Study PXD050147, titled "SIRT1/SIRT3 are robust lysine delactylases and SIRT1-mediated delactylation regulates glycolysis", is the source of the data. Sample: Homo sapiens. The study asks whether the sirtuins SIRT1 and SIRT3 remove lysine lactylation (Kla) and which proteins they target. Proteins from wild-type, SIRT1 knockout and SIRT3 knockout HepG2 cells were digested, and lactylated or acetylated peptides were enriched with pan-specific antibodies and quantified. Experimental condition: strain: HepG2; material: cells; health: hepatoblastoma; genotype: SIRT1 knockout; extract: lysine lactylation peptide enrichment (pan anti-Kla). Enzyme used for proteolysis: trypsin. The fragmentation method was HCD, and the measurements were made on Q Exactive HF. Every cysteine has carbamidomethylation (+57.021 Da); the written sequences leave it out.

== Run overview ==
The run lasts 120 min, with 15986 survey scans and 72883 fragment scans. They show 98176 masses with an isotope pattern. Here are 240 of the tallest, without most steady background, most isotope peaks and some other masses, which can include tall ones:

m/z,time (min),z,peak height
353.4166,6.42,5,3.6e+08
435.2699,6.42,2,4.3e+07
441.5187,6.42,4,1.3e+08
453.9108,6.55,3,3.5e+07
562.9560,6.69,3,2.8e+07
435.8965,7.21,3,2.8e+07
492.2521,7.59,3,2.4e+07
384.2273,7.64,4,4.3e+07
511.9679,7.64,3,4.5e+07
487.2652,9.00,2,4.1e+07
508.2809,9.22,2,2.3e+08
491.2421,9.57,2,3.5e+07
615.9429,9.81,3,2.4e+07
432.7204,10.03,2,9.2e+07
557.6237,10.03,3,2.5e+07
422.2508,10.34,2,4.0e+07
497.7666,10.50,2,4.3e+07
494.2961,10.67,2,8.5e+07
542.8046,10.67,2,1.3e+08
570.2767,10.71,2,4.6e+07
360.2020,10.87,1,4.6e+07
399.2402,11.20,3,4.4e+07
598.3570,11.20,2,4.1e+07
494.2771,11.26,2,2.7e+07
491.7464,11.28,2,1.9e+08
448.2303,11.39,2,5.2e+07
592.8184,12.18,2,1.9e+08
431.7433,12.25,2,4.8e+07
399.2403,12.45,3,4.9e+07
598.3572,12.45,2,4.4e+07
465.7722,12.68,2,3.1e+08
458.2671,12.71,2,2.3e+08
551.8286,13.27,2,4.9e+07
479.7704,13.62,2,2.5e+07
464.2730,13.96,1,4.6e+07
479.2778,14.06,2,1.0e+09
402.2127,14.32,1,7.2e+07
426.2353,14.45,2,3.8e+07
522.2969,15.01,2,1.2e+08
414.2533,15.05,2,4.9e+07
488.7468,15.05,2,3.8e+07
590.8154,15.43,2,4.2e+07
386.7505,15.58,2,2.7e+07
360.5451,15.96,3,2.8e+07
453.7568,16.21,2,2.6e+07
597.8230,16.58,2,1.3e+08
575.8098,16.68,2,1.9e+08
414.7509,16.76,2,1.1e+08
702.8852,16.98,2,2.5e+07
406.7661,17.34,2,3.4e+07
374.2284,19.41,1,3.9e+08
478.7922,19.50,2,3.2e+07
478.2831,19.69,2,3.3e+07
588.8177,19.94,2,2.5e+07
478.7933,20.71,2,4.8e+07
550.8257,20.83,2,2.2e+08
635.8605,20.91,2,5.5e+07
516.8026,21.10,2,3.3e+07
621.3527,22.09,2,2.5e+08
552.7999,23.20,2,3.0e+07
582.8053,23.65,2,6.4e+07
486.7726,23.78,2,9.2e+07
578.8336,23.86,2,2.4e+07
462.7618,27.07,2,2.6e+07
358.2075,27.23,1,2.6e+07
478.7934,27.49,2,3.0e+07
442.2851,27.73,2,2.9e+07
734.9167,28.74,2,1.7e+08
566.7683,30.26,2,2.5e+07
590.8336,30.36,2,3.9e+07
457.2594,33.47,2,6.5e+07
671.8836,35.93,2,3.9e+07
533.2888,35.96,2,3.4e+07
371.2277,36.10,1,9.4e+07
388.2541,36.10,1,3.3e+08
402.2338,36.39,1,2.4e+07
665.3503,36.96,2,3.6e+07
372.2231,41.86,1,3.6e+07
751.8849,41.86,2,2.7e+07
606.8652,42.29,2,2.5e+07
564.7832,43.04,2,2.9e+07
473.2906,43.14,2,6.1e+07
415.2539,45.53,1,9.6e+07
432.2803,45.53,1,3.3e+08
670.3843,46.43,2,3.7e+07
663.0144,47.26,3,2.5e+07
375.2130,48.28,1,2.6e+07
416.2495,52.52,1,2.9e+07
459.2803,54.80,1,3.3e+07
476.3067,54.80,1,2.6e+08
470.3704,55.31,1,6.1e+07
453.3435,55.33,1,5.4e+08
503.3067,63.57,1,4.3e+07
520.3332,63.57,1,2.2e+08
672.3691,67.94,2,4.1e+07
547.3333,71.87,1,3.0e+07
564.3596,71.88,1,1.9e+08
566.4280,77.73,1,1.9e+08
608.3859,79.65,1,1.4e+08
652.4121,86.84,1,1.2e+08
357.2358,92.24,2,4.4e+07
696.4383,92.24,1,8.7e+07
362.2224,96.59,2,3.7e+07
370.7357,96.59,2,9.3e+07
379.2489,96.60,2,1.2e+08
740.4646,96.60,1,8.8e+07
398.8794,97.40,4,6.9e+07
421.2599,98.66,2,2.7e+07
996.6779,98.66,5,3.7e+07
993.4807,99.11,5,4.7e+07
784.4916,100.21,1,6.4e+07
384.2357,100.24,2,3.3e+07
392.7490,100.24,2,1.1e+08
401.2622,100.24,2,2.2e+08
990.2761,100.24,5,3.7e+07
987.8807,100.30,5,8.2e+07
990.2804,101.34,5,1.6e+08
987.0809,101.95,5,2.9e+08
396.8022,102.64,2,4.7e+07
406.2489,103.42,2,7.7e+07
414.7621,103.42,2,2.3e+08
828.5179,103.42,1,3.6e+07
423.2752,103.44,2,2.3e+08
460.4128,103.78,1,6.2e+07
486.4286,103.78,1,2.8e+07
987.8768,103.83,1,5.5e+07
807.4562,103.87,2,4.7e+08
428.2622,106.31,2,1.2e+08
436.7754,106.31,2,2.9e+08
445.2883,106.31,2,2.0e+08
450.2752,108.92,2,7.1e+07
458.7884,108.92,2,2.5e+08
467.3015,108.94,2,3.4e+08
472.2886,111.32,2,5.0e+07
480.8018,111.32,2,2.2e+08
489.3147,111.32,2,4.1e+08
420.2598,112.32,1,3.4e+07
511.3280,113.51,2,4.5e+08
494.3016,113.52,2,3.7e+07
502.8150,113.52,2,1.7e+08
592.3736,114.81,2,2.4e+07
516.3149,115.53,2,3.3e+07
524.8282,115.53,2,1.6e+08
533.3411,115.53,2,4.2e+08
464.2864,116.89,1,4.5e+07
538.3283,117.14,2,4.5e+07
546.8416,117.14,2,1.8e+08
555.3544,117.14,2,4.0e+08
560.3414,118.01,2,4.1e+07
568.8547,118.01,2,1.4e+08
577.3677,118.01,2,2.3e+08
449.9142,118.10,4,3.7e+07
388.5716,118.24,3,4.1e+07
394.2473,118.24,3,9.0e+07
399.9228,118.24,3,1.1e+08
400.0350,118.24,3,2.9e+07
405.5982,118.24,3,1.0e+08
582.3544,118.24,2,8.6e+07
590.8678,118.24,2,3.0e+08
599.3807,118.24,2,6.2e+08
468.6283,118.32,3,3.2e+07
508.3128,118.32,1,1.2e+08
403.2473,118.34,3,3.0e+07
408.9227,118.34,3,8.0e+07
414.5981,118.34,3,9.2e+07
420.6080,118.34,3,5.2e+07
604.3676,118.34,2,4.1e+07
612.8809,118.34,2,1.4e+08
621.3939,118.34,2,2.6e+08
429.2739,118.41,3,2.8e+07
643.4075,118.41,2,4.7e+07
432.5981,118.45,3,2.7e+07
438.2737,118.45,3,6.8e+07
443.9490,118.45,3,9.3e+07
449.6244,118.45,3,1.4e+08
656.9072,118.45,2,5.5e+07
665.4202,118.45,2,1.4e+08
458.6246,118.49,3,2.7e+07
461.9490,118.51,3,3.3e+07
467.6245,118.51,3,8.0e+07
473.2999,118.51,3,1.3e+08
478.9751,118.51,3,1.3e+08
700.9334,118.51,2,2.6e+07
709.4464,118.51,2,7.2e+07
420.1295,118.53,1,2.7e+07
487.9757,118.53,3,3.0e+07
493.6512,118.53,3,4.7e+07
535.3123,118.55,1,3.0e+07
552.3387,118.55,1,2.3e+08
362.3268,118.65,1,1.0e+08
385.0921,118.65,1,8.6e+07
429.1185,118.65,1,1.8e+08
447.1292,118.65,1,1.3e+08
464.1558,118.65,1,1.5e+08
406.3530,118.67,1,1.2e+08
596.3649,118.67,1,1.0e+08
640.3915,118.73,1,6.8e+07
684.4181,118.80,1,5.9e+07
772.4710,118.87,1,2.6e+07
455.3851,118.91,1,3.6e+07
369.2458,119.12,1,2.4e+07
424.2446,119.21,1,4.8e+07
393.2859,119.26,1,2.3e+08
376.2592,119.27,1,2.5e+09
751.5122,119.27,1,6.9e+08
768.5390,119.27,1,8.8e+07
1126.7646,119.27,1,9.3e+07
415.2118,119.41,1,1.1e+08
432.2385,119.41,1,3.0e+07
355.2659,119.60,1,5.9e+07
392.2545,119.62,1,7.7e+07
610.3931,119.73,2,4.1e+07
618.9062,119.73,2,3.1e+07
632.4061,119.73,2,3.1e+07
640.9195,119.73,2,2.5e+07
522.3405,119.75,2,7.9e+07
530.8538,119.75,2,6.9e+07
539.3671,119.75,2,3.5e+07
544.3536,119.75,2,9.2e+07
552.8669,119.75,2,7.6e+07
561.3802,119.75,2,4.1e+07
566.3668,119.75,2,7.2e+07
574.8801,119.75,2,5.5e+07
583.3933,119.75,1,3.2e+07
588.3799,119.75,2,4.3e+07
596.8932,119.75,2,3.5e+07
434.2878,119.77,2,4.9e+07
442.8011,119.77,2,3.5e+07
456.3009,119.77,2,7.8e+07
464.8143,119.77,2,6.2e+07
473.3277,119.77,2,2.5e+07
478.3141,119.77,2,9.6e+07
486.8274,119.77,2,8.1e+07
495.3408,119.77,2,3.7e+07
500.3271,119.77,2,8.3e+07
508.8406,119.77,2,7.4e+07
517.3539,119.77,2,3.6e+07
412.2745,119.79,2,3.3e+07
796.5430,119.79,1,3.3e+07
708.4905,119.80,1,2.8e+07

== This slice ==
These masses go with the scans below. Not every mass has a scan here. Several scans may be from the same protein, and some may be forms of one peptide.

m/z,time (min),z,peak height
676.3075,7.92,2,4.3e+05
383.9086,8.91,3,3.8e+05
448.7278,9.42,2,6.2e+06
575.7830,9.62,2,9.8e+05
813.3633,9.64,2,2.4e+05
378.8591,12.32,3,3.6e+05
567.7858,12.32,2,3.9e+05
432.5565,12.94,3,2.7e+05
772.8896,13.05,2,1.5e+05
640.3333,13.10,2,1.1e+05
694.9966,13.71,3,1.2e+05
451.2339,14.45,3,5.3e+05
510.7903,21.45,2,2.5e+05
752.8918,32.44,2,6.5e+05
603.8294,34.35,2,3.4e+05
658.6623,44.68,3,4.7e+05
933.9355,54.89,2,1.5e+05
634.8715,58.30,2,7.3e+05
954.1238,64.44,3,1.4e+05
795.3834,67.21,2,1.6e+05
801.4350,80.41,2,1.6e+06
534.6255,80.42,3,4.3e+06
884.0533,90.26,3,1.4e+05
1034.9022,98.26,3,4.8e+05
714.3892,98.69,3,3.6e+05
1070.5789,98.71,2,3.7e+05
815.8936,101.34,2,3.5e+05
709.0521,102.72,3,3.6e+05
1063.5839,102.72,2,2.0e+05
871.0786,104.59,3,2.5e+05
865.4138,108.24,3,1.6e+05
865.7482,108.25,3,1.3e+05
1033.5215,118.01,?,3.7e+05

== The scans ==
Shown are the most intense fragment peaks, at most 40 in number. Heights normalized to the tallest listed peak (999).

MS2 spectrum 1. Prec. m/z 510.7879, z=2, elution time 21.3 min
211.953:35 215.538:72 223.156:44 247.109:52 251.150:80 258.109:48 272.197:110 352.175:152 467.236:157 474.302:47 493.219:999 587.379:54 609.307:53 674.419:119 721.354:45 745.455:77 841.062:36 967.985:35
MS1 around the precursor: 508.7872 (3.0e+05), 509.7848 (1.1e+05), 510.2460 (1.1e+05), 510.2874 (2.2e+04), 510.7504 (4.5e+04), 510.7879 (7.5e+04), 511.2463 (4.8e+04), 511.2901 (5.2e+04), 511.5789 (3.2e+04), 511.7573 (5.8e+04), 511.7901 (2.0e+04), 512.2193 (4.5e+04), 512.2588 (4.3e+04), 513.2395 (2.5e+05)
Plausible peptides:
  SSTASLVK[Lactyl]R | 85%
  something unlisted | 15%
Annotation:
- 474.302: y3
- 587.379: y4
- 674.419: y5
- 745.455: y6
- 258.109: b3-18

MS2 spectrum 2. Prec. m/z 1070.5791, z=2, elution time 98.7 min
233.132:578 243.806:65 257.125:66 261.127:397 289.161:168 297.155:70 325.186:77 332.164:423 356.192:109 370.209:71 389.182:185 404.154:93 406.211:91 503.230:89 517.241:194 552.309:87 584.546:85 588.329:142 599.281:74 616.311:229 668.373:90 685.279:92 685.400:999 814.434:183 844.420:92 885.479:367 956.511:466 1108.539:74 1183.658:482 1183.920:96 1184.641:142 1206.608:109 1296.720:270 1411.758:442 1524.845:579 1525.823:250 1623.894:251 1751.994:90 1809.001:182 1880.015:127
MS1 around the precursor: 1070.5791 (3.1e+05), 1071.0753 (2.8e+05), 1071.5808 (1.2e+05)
Plausible peptides:
  M[Oxidation]IAGQVLDINLAAEPK[Lactyl]VNR | 75%
  something unlisted | 25%
Annotation:
- 289.161: y2
- 685.400: y5
- 814.434: y6
- 885.479: y7
- 956.511: y8
- 1183.658: y10
- 1296.720: y11
- 1411.758: y12
- 1524.845: y13
- 1623.894: y14
- 1751.994: y15
- 1809.001: y16
- 1880.015: y17
- 261.127: b2
- 332.164: b3
- 389.182: b4
- 517.241: b5
- 616.311: b6
- 844.420: b8
- 1184.641: b11
- 668.373: y5-17
- 325.186: b4-64
- 552.309: b6-64
- 599.281: b6-17
- 233.132: a2
- 257.125: internal-AGQ
- 356.192: internal-AGQV
- 370.209: internal-IAGQ

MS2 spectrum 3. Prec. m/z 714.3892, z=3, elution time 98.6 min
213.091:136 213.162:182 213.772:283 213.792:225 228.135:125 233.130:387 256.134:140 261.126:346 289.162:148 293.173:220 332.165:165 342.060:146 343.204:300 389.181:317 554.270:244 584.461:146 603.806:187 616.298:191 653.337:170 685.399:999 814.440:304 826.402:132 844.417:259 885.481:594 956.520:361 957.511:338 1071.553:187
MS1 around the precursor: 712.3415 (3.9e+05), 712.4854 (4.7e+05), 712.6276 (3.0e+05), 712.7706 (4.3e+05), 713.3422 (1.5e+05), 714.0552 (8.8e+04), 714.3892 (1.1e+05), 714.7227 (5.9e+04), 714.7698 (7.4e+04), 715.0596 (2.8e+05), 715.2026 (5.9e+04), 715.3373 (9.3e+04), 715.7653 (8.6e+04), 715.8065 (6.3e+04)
Plausible peptides:
  M[Oxidation]IAGQVLDINLAAEPK[Lactyl]VNR via the M+1 peak | 90%
Annotation:
- 289.162: y2
- 685.399: y5
- 343.204: y5^2+
- 814.440: y6
- 885.481: y7
- 956.520: y8
- 261.126: b2
- 332.165: b3
- 389.181: b4
- 844.417: b8
- 957.511: b9
- 1071.553: b10
- 826.402: b8-18
- 233.130: a2
- 213.162: internal-VL
- 228.135: internal-QV

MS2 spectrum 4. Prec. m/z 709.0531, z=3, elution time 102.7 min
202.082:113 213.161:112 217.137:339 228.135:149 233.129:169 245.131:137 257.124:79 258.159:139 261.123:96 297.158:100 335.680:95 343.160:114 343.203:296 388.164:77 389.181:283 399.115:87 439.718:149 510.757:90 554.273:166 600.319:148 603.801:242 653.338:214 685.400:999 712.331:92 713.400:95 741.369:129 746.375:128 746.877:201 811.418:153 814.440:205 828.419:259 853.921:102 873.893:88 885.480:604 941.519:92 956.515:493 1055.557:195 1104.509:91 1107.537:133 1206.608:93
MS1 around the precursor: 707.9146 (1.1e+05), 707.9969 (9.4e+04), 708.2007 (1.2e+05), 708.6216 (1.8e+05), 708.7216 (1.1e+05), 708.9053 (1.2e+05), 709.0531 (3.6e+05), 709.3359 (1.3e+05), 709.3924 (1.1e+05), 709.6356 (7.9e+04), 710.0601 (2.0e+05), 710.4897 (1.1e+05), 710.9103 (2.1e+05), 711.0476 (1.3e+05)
Plausible peptides:
  MIAGQVLDINLAAEPK[Lactyl]VNR via the M+1 peak | 80%
  MIAGQVLDIN[Deamidated]LAAEPK[Lactyl]VNR | 10%
Annotation for the first candidate:
- 685.400: y5
- 343.203: y5^2+
- 814.440: y6
- 885.480: y7
- 956.515: y8
- 245.131: b2
- 600.319: b6
- 713.400: b7
- 828.419: b8
- 941.519: b9
- 1055.557: b10
- 217.137: a2
- 213.161: internal-VL
- 228.135: internal-QV
- 257.124: internal-AGQ
- 343.160: internal-DIN

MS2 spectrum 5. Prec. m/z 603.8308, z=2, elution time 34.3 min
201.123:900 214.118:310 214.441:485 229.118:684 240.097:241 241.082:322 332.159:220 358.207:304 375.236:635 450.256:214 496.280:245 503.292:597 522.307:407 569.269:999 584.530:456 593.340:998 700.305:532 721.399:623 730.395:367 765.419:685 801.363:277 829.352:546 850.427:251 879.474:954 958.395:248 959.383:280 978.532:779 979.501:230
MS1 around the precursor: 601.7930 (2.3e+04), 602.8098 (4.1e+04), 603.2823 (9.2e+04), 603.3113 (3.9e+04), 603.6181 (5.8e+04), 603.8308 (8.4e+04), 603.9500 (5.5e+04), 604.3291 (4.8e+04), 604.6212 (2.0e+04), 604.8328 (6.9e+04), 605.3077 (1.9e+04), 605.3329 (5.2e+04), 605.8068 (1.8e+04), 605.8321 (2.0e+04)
Plausible peptides:
  EVVNYVQK[Lactyl]R | 90%
Annotation:
- 375.236: y2
- 503.292: y3
- 765.419: y5
- 879.474: y6
- 978.532: y7
- 229.118: b2
- 358.207: y2-17
- 201.123: a2
- 214.118: internal-VN

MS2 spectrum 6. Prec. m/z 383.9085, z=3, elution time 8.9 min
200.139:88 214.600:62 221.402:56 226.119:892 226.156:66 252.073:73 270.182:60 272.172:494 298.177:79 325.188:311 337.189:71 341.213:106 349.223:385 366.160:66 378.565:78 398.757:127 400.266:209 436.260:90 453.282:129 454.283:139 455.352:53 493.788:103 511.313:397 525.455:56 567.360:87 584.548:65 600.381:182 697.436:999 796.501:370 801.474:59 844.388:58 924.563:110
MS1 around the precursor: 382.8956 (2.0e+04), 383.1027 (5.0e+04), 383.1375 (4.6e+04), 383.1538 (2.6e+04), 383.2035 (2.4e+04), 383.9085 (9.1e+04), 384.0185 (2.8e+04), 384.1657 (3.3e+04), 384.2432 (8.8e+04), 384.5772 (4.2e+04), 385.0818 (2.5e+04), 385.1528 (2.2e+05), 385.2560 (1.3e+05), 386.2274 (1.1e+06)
Plausible peptides:
  KPQVPK[Lactyl]KPR | 85%
  something unlisted | 15%
Annotation:
- 272.172: y2
- 400.266: y3
- 600.381: y4
- 697.436: y5
- 349.223: y5^2+
- 796.501: y6
- 398.757: y6^2+
- 924.563: y7
- 511.313: y8^2+
- 341.213: y8^3+
- 226.156: b2
- 453.282: b4
- 337.189: b3-17
- 436.260: b4-17
- 226.119: internal-PQ
- 270.182: internal-PK[Lactyl]-28
- 298.177: internal-PK[Lactyl]
- 325.188: internal-PQV

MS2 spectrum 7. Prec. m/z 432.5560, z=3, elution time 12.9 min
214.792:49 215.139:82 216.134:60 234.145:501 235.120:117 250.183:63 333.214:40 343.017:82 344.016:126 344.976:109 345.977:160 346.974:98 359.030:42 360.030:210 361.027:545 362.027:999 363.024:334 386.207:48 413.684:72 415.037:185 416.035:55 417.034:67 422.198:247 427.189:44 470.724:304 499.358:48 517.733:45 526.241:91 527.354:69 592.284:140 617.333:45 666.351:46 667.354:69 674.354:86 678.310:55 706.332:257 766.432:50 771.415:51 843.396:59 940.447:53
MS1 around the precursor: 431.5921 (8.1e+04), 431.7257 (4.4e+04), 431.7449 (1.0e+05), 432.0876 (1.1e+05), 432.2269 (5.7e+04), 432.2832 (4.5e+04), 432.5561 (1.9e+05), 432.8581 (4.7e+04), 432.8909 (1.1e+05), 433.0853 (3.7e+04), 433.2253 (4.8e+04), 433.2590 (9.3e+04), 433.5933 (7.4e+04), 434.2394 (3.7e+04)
Plausible peptides:
  ILEPHNGK[Lactyl]CR | 40%
  something unlisted | 60%
Annotation:
- 592.284: y4
- 706.332: y5
- 843.396: y6
- 422.198: y6^2+
- 940.447: y7
- 470.724: y7^2+
- 413.684: y6-17^2+
- 526.241: y8-18^2+

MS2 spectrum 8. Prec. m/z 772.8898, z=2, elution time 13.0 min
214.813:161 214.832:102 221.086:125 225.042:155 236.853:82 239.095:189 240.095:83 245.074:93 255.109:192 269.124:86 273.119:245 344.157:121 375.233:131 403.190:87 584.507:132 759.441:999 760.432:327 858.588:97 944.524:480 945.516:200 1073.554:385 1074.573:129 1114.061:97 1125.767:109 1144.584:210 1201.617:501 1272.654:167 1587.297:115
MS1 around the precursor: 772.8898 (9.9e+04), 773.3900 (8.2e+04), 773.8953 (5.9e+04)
Plausible peptides:
  GSQAGAEGQPSTVK[Lactyl]R | 90%
Annotation:
- 375.233: y2
- 759.441: y6
- 944.524: y8
- 1073.554: y9
- 1144.584: y10
- 1201.617: y11
- 1272.654: y12
- 273.119: b3
- 344.157: b4
- 255.109: b3-18

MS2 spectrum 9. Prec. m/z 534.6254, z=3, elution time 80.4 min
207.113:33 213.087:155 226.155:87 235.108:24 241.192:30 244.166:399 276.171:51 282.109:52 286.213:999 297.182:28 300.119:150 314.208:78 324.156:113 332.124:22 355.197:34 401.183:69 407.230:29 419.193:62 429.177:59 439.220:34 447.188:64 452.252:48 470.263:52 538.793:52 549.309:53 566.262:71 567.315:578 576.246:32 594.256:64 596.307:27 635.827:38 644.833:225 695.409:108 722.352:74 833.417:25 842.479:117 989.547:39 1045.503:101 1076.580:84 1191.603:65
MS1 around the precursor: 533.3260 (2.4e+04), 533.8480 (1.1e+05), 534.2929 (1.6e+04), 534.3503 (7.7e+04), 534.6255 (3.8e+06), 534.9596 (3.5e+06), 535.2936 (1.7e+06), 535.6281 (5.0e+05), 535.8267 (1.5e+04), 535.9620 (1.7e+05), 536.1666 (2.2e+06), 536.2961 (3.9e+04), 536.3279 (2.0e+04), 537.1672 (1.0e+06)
Plausible peptides:
  K[Lactyl]LPDSFFKPPEPK | 90%
Annotation:
- 244.166: y2
- 470.263: y4
- 567.315: y5
- 695.409: y6
- 842.479: y7
- 989.547: y8
- 1076.580: y9
- 538.793: y9^2+
- 1191.603: y10
- 596.307: y10^2+
- 644.833: y11^2+
- 314.208: b2
- 226.155: y2-18
- 355.197: y3-18
- 452.252: y4-18
- 549.309: y5-18
- 635.827: y11-18^2+
- 297.182: b2-17
- 286.213: a2
- 207.113: internal-SF-28
- 213.087: internal-PD
- 235.108: internal-SF
- 276.171: internal-FK
- 282.109: internal-PDS-18
- 300.119: internal-PDS
- 324.156: internal-PPE
- 447.188: internal-PDSF
- 594.256: internal-PDSFF
- 722.352: internal-PDSFFK

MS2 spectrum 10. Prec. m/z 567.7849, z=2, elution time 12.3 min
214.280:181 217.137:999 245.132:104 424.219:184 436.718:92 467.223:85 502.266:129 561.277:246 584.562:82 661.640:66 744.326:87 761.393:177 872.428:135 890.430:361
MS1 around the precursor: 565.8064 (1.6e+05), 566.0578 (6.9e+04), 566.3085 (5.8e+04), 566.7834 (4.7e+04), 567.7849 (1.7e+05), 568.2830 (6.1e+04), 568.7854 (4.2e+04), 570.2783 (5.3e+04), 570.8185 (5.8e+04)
Plausible peptides:
  MIEK[Lactyl]HGGYK | 90%
Annotation:
- 424.219: y4
- 561.277: y5
- 761.393: y6
- 890.430: y7
- 502.266: y8^2+
- 245.132: b2
- 872.428: y7-18
- 436.718: y7-18^2+
- 217.137: a2
- 467.223: internal-EK[Lactyl]H

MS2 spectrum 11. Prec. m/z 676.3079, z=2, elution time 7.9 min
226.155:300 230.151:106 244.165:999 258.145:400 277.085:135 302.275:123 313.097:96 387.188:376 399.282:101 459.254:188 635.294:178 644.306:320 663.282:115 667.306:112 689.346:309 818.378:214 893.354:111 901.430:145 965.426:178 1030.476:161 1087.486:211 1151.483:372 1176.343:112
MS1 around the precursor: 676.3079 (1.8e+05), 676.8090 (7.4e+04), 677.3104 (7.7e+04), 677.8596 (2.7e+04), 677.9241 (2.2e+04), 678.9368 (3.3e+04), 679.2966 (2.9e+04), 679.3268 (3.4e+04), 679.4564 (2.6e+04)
Plausible peptides:
  K[Lactyl]GEM[Oxidation]ETESQPK | 90%
Annotation:
- 244.165: y2
- 459.254: y4
- 689.346: y6
- 818.378: y7
- 965.426: y8
- 1151.483: y10
- 258.145: b2
- 387.188: b3
- 893.354: b7
- 226.155: y2-18
- 901.430: y8-64
- 1087.486: y10-64
- 230.151: a2
- 644.306: precursor-64^2+
- 667.306: precursor-18^2+
- 277.085: internal-EM[Oxidation]

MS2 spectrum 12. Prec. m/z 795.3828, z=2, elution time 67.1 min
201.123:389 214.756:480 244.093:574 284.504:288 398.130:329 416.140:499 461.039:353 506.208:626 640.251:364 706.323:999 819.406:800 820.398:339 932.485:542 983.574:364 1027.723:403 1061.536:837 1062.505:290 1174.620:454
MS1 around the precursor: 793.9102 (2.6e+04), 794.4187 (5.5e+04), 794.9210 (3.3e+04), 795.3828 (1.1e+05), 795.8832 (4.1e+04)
Plausible peptides:
  GDDQLELIK[Lactyl]DDEK | 75%
  something unlisted | 25%
Annotation:
- 506.208: y4
- 706.323: y5
- 819.406: y6
- 932.485: y7
- 1061.536: y8
- 1174.620: y9
- 416.140: b4
- 398.130: b4-18
- 640.251: b6-18
- 244.093: internal-DQ

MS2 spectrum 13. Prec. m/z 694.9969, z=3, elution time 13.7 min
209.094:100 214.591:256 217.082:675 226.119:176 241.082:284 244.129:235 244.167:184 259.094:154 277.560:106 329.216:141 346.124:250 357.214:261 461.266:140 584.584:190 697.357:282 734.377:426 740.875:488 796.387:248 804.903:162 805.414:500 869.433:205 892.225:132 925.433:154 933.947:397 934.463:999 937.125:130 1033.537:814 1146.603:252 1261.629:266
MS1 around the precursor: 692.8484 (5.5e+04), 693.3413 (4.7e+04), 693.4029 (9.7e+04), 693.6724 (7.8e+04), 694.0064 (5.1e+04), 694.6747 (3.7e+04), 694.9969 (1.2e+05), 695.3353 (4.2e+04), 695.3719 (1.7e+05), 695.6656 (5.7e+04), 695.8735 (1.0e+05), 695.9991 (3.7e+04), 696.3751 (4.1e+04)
Plausible peptides:
  SEEEQSSSSVKK[Lactyl]DETNVK | 20%
  SEEEQSSSSVK[Lactyl]KDETNVK | 15%
  something unlisted | 65%
Annotation for the first candidate:
- 461.266: y4
- 1033.537: y8
- 697.357: y12^2+
- 740.875: y13^2+
- 804.903: y14^2+
- 869.433: y15^2+
- 933.947: y16^2+
- 217.082: b2
- 346.124: b3
- 796.387: y14-17^2+
- 925.433: y16-17^2+
- 329.216: internal-KK[Lactyl]

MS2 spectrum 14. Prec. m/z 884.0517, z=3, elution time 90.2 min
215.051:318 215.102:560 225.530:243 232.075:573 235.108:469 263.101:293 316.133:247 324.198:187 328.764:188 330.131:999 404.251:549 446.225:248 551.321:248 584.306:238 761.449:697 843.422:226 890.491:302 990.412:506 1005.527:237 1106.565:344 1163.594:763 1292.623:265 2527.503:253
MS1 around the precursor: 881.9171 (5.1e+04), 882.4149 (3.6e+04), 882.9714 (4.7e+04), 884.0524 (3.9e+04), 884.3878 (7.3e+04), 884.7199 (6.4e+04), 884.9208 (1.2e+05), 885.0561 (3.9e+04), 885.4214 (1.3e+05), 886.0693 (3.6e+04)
Plausible peptides: no confident match

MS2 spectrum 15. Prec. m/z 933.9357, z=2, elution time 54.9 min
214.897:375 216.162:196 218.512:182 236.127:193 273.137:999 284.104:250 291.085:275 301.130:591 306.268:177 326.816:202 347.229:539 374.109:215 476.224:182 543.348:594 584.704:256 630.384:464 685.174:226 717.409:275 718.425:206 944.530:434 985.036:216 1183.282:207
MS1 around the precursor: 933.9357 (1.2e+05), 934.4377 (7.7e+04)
Plausible peptides:
  NWTEDM[Oxidation]EGGISSPVK[Lactyl]K via the M+1 peak | 35%
  something unlisted | 65%
Annotation:
- 347.229: y2
- 543.348: y4
- 630.384: y5
- 717.409: y6
- 944.530: y9
- 301.130: b2
- 284.104: b2-17
- 273.137: a2

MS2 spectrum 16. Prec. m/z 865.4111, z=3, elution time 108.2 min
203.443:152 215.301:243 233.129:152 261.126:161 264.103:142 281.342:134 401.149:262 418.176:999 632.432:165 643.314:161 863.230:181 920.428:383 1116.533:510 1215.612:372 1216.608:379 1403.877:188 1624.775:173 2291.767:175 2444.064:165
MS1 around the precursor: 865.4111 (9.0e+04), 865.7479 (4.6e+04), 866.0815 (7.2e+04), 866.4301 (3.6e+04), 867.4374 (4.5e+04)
Plausible peptides:
  HGGYK[Lactyl]FSAPVVPSSFNFGGPAPGMN | 40%
  something unlisted | 60%
Annotation:
- 264.103: y2
- 418.176: y4
- 920.428: b8
- 1116.533: b10
- 1215.612: b11
- 401.149: y4-17
- 1216.608: b11 M+1

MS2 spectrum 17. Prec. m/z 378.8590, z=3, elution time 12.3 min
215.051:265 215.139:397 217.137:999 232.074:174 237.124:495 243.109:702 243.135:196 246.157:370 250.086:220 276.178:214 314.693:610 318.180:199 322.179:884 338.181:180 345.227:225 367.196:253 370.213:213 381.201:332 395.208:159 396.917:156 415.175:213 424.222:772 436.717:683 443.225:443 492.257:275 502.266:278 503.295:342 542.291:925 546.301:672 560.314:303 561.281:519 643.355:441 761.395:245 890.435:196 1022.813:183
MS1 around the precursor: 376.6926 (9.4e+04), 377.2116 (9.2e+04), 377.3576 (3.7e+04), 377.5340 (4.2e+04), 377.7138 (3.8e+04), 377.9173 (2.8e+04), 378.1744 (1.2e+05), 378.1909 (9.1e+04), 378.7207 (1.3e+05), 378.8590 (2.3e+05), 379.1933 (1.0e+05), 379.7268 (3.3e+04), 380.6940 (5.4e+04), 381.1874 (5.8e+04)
Same neutral mass as scan 10, at another charge and at about the same time. The peaks in common include scan 10's y4, y5, y6, y7 and y8^2+.
Plausible peptides:
  MIEK[Lactyl]HGGYK | 90%
Annotation:
- 367.196: y3
- 424.222: y4
- 561.281: y5
- 761.395: y6
- 381.201: y6^2+
- 890.435: y7
- 502.266: y8^2+
- 436.717: y7-18^2+
- 217.137: a2
- 415.175: internal-HGGY

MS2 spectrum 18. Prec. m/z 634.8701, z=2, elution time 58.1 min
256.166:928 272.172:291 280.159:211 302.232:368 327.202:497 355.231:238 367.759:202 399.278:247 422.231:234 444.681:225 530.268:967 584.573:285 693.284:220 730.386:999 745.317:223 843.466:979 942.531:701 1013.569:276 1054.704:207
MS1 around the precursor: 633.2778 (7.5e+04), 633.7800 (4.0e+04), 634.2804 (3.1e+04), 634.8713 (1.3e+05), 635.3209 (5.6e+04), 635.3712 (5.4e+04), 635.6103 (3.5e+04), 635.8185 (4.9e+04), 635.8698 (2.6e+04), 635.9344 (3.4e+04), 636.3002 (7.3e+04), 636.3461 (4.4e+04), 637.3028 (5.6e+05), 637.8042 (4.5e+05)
Plausible peptides:
  AALAVLK[Lactyl]SGNPR | 90%
Annotation:
- 272.172: y2
- 530.268: y5
- 730.386: y6
- 843.466: y7
- 422.231: y7^2+
- 942.531: y8
- 1013.569: y9
- 256.166: b3
- 327.202: b4
- 355.231: internal-ALAV

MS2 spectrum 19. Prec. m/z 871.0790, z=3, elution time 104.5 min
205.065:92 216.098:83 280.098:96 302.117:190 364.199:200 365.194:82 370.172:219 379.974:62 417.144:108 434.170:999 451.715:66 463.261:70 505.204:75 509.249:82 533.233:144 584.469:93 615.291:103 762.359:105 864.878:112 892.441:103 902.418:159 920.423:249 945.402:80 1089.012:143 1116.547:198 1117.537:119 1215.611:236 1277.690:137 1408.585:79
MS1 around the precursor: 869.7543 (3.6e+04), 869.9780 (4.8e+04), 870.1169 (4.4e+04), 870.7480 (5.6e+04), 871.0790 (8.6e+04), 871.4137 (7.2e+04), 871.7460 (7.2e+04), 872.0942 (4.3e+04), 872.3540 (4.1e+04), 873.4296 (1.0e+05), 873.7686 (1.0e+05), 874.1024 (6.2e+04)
Plausible peptides:
  HGGYK[Lactyl]FSAPVVPSSFNFGGPAPGM[Oxidation]N via the M+1 peak | 40%
  something unlisted | 60%
Annotation:
- 280.098: y2
- 434.170: y4
- 505.204: y5
- 615.291: b5
- 762.359: b6
- 920.423: b8
- 509.249: b9^2+
- 1116.547: b10
- 1215.611: b11
- 1089.012: b21^2+
- 216.098: y2-64
- 370.172: y4-64
- 417.144: y4-17
- 902.418: b8-18
- 451.715: b8-18^2+
- 205.065: internal-GM[Oxidation]
- 302.117: internal-PGM[Oxidation]
- 533.233: internal-PSSFN

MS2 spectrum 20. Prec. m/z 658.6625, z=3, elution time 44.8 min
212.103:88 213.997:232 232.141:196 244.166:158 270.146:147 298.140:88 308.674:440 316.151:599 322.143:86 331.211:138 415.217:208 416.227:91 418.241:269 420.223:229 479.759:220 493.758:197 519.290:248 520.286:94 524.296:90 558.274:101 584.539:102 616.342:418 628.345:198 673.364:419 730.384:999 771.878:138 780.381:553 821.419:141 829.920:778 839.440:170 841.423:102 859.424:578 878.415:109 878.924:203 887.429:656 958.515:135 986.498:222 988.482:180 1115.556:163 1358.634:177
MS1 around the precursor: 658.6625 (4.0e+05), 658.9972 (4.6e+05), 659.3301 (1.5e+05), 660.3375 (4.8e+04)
Plausible peptides:
  K[Lactyl]DVGRPNFEEGGPTSVGR | 90%
Annotation:
- 232.141: y2
- 331.211: y3
- 418.241: y4
- 519.290: y5
- 616.342: y6
- 308.674: y6^2+
- 673.364: y7
- 730.384: y8
- 859.424: y9
- 988.482: y10
- 780.381: y15^2+
- 829.920: y16^2+
- 887.429: y17^2+
- 316.151: b2
- 415.217: b3
- 628.345: b5
- 839.440: b7
- 420.223: b7^2+
- 986.498: b8
- 493.758: b8^2+
- 1115.556: b9
- 558.274: b9^2+
- 1358.634: b12
- 841.423: y9-18
- 771.878: y15-17^2+
- 878.415: y17-18^2+
- 878.924: y17-17^2+
- 298.140: b2-18
- 821.419: b7-18
- 958.515: a8
- 212.103: internal-PN

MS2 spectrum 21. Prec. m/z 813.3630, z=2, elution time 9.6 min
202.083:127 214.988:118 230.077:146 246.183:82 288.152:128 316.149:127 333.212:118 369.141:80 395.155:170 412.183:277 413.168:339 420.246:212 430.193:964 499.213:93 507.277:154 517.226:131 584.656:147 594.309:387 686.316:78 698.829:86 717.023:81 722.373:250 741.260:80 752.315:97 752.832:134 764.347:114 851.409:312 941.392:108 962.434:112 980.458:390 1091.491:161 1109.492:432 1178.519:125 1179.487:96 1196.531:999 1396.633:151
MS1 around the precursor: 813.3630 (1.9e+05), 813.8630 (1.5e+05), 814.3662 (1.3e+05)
Plausible peptides:
  NDK[Lactyl]SEEEQSSSSVK | 75%
  something unlisted | 25%
Annotation:
- 246.183: y2
- 333.212: y3
- 420.246: y4
- 507.277: y5
- 594.309: y6
- 722.373: y7
- 851.409: y8
- 980.458: y9
- 1109.492: y10
- 1196.531: y11
- 1396.633: y12
- 698.829: y12^2+
- 230.077: b2
- 430.193: b3
- 517.226: b4
- 962.434: y9-18
- 1091.491: y10-18
- 1178.519: y11-18
- 1179.487: y11-17
- 412.183: b3-18
- 413.168: b3-17
- 499.213: b4-18
- 202.083: a2
- 316.149: internal-DK[Lactyl]

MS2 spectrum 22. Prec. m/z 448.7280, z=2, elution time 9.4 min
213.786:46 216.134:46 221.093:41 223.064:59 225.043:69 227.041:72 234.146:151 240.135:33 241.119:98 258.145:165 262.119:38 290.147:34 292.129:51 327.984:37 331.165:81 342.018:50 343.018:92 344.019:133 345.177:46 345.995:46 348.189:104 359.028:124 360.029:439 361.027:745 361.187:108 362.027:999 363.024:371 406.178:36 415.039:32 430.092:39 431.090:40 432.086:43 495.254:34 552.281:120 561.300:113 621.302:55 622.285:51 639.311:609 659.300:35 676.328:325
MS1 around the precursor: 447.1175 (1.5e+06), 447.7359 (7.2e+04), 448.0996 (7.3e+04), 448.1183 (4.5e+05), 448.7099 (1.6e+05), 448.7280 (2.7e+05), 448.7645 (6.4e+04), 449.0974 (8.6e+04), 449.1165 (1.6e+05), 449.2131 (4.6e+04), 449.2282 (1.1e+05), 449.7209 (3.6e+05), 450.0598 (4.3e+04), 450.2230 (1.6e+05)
Plausible peptides:
  GK[Lactyl]SGFNSK | 75%
  something unlisted | 25%
Annotation:
- 234.146: y2
- 348.189: y3
- 495.254: y4
- 552.281: y5
- 639.311: y6
- 258.145: b2
- 345.177: b3
- 216.134: y2-18
- 331.165: y3-17
- 621.302: y6-18
- 622.285: y6-17
- 240.135: b2-18
- 241.119: b2-17
- 292.129: internal-SGF

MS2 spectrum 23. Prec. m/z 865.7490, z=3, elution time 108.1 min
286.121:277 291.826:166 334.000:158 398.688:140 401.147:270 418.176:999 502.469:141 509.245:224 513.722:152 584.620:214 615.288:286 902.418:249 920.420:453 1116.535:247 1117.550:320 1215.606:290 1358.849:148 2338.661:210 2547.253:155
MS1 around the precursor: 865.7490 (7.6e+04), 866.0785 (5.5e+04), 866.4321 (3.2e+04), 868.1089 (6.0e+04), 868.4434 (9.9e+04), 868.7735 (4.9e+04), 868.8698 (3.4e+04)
Plausible peptides:
  HGGYK[Lactyl]FSAPVVPSSFNFGGPAPGMN via the M+1 peak | 40%
  something unlisted | 60%
Annotation:
- 418.176: y4
- 615.288: b5
- 920.420: b8
- 509.245: b9^2+
- 1116.535: b10
- 1215.606: b11
- 401.147: y4-17
- 902.418: b8-18
- 286.121: internal-PGM

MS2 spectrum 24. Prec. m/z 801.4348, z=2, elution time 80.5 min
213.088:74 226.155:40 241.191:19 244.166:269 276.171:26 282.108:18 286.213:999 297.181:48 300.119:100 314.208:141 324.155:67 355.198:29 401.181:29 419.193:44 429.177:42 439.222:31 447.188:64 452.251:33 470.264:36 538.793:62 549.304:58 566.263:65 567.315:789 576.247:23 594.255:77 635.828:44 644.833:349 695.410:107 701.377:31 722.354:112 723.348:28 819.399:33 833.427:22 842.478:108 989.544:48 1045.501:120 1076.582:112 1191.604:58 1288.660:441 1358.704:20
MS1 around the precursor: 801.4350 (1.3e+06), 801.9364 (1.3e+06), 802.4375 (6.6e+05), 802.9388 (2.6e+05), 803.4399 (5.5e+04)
Same neutral mass as scan 9, in a different charge state and at about the same time. Recurring here: scan 9's y5, y6, y7, y8, y9, y9^2+, y10 and y11^2+.
Plausible peptides:
  K[Lactyl]LPDSFFKPPEPK | 90%
Annotation:
- 244.166: y2
- 470.264: y4
- 567.315: y5
- 695.410: y6
- 842.478: y7
- 989.544: y8
- 1076.582: y9
- 538.793: y9^2+
- 1191.604: y10
- 1288.660: y11
- 644.833: y11^2+
- 701.377: y12^2+
- 314.208: b2
- 1358.704: b11
- 226.155: y2-18
- 355.198: y3-18
- 452.251: y4-18
- 549.304: y5-18
- 635.828: y11-18^2+
- 297.181: b2-17
- 286.213: a2
- 213.088: internal-PD
- 276.171: internal-FK
- 282.108: internal-PDS-18
- 300.119: internal-PDS
- 324.155: internal-PPE
- 447.188: internal-PDSF
- 594.255: internal-PDSFF
- 722.354: internal-PDSFFK

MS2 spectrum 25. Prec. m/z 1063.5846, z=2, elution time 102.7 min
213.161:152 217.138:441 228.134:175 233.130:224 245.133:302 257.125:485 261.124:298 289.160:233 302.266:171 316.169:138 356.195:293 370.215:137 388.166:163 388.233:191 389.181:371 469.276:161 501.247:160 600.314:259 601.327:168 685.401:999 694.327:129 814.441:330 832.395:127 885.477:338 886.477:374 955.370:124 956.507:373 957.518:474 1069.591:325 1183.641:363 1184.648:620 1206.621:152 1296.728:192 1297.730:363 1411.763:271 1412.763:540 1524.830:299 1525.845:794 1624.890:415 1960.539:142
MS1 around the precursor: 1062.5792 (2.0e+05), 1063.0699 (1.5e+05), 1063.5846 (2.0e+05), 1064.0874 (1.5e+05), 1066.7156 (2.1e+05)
Plausible peptides:
  MIAGQVLDINLAAEPK[Lactyl]VNR via the M+2 peak | 90%
Annotation:
- 289.160: y2
- 388.233: y3
- 685.401: y5
- 814.441: y6
- 885.477: y7
- 956.507: y8
- 1069.591: y9
- 1183.641: y10
- 1296.728: y11
- 1411.763: y12
- 1524.830: y13
- 245.133: b2
- 316.169: b3
- 501.247: b5
- 600.314: b6
- 217.138: a2
- 213.161: internal-VL
- 228.134: internal-QV
- 257.125: internal-AGQ
- 356.195: internal-AGQV
- 886.477: y7 M+1
- 957.518: y8 M+1
- 1184.648: y10 M+1
- 1297.730: y11 M+1
- 1412.763: y12 M+1
- 1525.845: y13 M+1

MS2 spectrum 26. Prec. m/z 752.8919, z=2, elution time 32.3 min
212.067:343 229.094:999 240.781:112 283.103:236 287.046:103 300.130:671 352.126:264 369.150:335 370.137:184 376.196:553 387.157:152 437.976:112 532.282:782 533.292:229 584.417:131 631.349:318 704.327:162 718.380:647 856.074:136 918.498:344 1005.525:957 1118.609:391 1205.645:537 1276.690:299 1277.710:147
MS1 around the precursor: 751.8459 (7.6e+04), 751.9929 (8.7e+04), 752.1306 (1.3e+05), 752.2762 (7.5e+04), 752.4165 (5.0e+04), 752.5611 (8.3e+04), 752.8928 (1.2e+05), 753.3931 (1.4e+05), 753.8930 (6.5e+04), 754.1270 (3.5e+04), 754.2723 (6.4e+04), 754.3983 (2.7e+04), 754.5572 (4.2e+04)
Plausible peptides:
  NNASLSK[Lactyl]SVGVSNR | 90%
Annotation:
- 376.196: y3
- 532.282: y5
- 631.349: y6
- 718.380: y7
- 918.498: y8
- 1005.525: y9
- 1118.609: y10
- 1205.645: y11
- 1276.690: y12
- 229.094: b2
- 300.130: b3
- 387.157: b4
- 212.067: b2-17
- 283.103: b3-17
- 369.150: b4-18
- 370.137: b4-17

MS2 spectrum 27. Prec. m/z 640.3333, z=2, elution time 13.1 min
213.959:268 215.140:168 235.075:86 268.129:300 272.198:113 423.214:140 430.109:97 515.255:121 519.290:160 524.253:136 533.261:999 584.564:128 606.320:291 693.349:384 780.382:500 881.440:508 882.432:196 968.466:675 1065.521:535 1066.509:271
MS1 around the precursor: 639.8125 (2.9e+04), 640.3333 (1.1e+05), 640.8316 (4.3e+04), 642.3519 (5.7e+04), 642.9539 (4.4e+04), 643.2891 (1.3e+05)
Plausible peptides:
  TLPSTSSSGSK[Lactyl]R | 75%
  something unlisted | 25%
Annotation:
- 519.290: y4
- 606.320: y5
- 693.349: y6
- 780.382: y7
- 881.440: y8
- 968.466: y9
- 1065.521: y10
- 533.261: y10^2+
- 215.140: b2
- 524.253: y10-18^2+

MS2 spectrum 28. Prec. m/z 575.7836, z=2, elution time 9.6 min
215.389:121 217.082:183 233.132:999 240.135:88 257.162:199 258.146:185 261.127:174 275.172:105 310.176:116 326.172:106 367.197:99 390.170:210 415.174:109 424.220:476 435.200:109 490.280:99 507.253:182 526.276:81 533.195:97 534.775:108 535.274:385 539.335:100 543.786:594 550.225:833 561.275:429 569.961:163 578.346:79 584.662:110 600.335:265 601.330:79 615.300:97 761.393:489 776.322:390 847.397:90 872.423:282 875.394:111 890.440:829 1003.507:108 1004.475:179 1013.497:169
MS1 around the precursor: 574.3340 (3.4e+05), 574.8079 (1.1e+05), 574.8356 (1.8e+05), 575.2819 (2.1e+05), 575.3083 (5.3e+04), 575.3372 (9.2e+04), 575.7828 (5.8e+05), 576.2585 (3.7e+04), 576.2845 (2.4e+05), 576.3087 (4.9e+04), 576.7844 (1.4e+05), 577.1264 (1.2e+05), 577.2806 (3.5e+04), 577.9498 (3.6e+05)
Relative to scan 10, the neutral mass is about 16.00 Da heavier. The peaks in common include scan 10's y4, y5, y6 and y7. Moved by the same mass: scan 10's b2 to 261.127.
Plausible peptides:
  M[Oxidation]IEK[Lactyl]HGGYK | 75%
  something unlisted | 25%
Annotation:
- 310.176: y2
- 367.197: y3
- 424.220: y4
- 561.275: y5
- 761.393: y6
- 890.440: y7
- 1003.507: y8
- 261.127: b2
- 390.170: b3
- 872.423: y7-18
- 326.172: b3-64
- 233.132: a2
- 543.786: precursor-64^2+
- 415.174: internal-HGGY

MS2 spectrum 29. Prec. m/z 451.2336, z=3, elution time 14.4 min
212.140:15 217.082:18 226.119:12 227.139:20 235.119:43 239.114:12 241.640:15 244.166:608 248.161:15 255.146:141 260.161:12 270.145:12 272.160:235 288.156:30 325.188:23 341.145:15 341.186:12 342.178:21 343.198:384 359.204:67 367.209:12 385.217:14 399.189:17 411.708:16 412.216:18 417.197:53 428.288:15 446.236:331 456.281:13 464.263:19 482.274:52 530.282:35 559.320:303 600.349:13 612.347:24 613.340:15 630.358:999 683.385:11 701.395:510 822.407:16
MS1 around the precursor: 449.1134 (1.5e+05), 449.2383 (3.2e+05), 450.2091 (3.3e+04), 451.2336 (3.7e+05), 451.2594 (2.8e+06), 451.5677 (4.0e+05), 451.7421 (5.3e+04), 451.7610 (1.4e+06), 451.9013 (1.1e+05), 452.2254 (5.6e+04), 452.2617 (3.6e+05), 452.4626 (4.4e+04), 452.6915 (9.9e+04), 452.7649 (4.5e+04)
Plausible peptides:
  K[Lactyl]SELPQDPHTK | 40%
  something unlisted | 60%
Annotation:
- 248.161: y2
- 385.217: y3
- 482.274: y4
- 241.640: y4^2+
- 822.407: y7
- 411.708: y7^2+
- 288.156: b2
- 417.197: b3
- 530.282: b4
- 367.209: y3-18
- 464.263: y4-18
- 270.145: b2-18
- 399.189: b3-18
- 260.161: a2

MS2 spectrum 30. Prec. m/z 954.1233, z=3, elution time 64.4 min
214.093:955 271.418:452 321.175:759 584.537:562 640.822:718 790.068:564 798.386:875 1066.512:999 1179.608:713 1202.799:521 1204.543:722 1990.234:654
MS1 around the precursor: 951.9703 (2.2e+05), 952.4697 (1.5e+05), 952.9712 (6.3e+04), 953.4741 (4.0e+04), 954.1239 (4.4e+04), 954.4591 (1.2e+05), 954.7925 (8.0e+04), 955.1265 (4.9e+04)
Plausible peptides:
  TVNK[Lactyl]HGDEIITSTTSNYETQTFSSK | 35%
  something unlisted | 65%
Annotation:
- 321.175: y3
- 798.386: y7
- 1204.543: y10
- 1066.512: b9
- 1179.608: b10
- 640.822: b11^2+

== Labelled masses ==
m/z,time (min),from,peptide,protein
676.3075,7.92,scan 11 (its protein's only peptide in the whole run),K[Lactyl]GEM[Oxidation]ETESQPK,PABIR2 (rests on one peptide)
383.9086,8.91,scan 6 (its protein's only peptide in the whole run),KPQVPK[Lactyl]KPR,WDR46 (rests on one peptide)
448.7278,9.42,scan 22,GK[Lactyl]SGFNSK (uncertain),"HNRNPC (or a close relative), if the peptide is right"
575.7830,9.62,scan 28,M[Oxidation]IEK[Lactyl]HGGYK (uncertain),"IPO7, if the peptide is right"
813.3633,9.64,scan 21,NDK[Lactyl]SEEEQSSSSVK (uncertain),"HNRNPC, if the peptide is right"
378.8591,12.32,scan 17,MIEK[Lactyl]HGGYK,IPO7
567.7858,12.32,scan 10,MIEK[Lactyl]HGGYK,IPO7
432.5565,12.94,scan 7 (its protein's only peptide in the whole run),ILEPHNGK[Lactyl]CR (only a guess),"PTPN1, if the peptide is right (rests on one peptide)"
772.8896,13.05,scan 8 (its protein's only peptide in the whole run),GSQAGAEGQPSTVK[Lactyl]R,BCORL1 (rests on one peptide)
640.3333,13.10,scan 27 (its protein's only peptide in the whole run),TLPSTSSSGSK[Lactyl]R (uncertain),"NFIC, if the peptide is right (rests on one peptide)"
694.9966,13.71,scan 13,SEEEQSSSSVKK[Lactyl]DETNVK (only a guess),"HNRNPC, if the peptide is right"
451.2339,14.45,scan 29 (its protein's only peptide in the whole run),K[Lactyl]SELPQDPHTK (only a guess),"PPP2R5C, if the peptide is right (rests on one peptide)"
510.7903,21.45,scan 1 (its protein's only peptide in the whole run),SSTASLVK[Lactyl]R,WDR46 (rests on one peptide)
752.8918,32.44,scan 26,NNASLSK[Lactyl]SVGVSNR,GIGYF2
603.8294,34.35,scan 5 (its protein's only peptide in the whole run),EVVNYVQK[Lactyl]R,RMI1 (rests on one peptide)
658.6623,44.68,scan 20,K[Lactyl]DVGRPNFEEGGPTSVGR,GIGYF2
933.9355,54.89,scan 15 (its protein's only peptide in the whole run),NWTEDM[Oxidation]EGGISSPVK[Lactyl]K via the M+1 peak (only a guess),"NFIC, if the peptide is right (rests on one peptide)"
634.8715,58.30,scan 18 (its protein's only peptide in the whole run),AALAVLK[Lactyl]SGNPR,CCNA2 (rests on one peptide)
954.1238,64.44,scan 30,TVNK[Lactyl]HGDEIITSTTSNYETQTFSSK (only a guess),"PRPF8, if the peptide is right"
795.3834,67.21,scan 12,GDDQLELIK[Lactyl]DDEK (uncertain),"HNRNPC (or a close relative), if the peptide is right"
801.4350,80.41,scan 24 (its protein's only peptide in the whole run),K[Lactyl]LPDSFFKPPEPK,YAP1 (rests on one peptide)
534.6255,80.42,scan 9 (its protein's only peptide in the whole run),K[Lactyl]LPDSFFKPPEPK,YAP1 (rests on one peptide)
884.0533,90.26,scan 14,unassigned,-
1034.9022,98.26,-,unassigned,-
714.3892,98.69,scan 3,M[Oxidation]IAGQVLDINLAAEPK[Lactyl]VNR via the M+1 peak,HNRNPC
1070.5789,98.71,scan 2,M[Oxidation]IAGQVLDINLAAEPK[Lactyl]VNR (uncertain),"HNRNPC, if the peptide is right"
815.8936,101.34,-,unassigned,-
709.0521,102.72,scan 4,MIAGQVLDINLAAEPK[Lactyl]VNR via the M+1 peak (uncertain),HNRNPC
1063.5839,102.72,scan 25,MIAGQVLDINLAAEPK[Lactyl]VNR via the M+2 peak,HNRNPC
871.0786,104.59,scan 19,HGGYK[Lactyl]FSAPVVPSSFNFGGPAPGM[Oxidation]N via the M+1 peak (only a guess),"IPO7, if the peptide is right"
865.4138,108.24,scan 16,HGGYK[Lactyl]FSAPVVPSSFNFGGPAPGMN (only a guess),"IPO7, if the peptide is right"
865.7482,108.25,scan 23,HGGYK[Lactyl]FSAPVVPSSFNFGGPAPGMN via the M+1 peak (only a guess),"IPO7, if the peptide is right"
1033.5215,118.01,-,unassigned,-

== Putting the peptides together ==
- Scans 1 and 6: 2 peptides of WD repeat-containing protein 46 (WDR46, O15213). These scans cover residues 72-80 and 560-568 of its 610 residues.
- Scans 20 and 26: 2 peptides of GRB10-interacting GYF protein 2 (GIGYF2, Q6Y7W6). These scans cover residues 175-192 and 1097-1110 of its 1299 residues.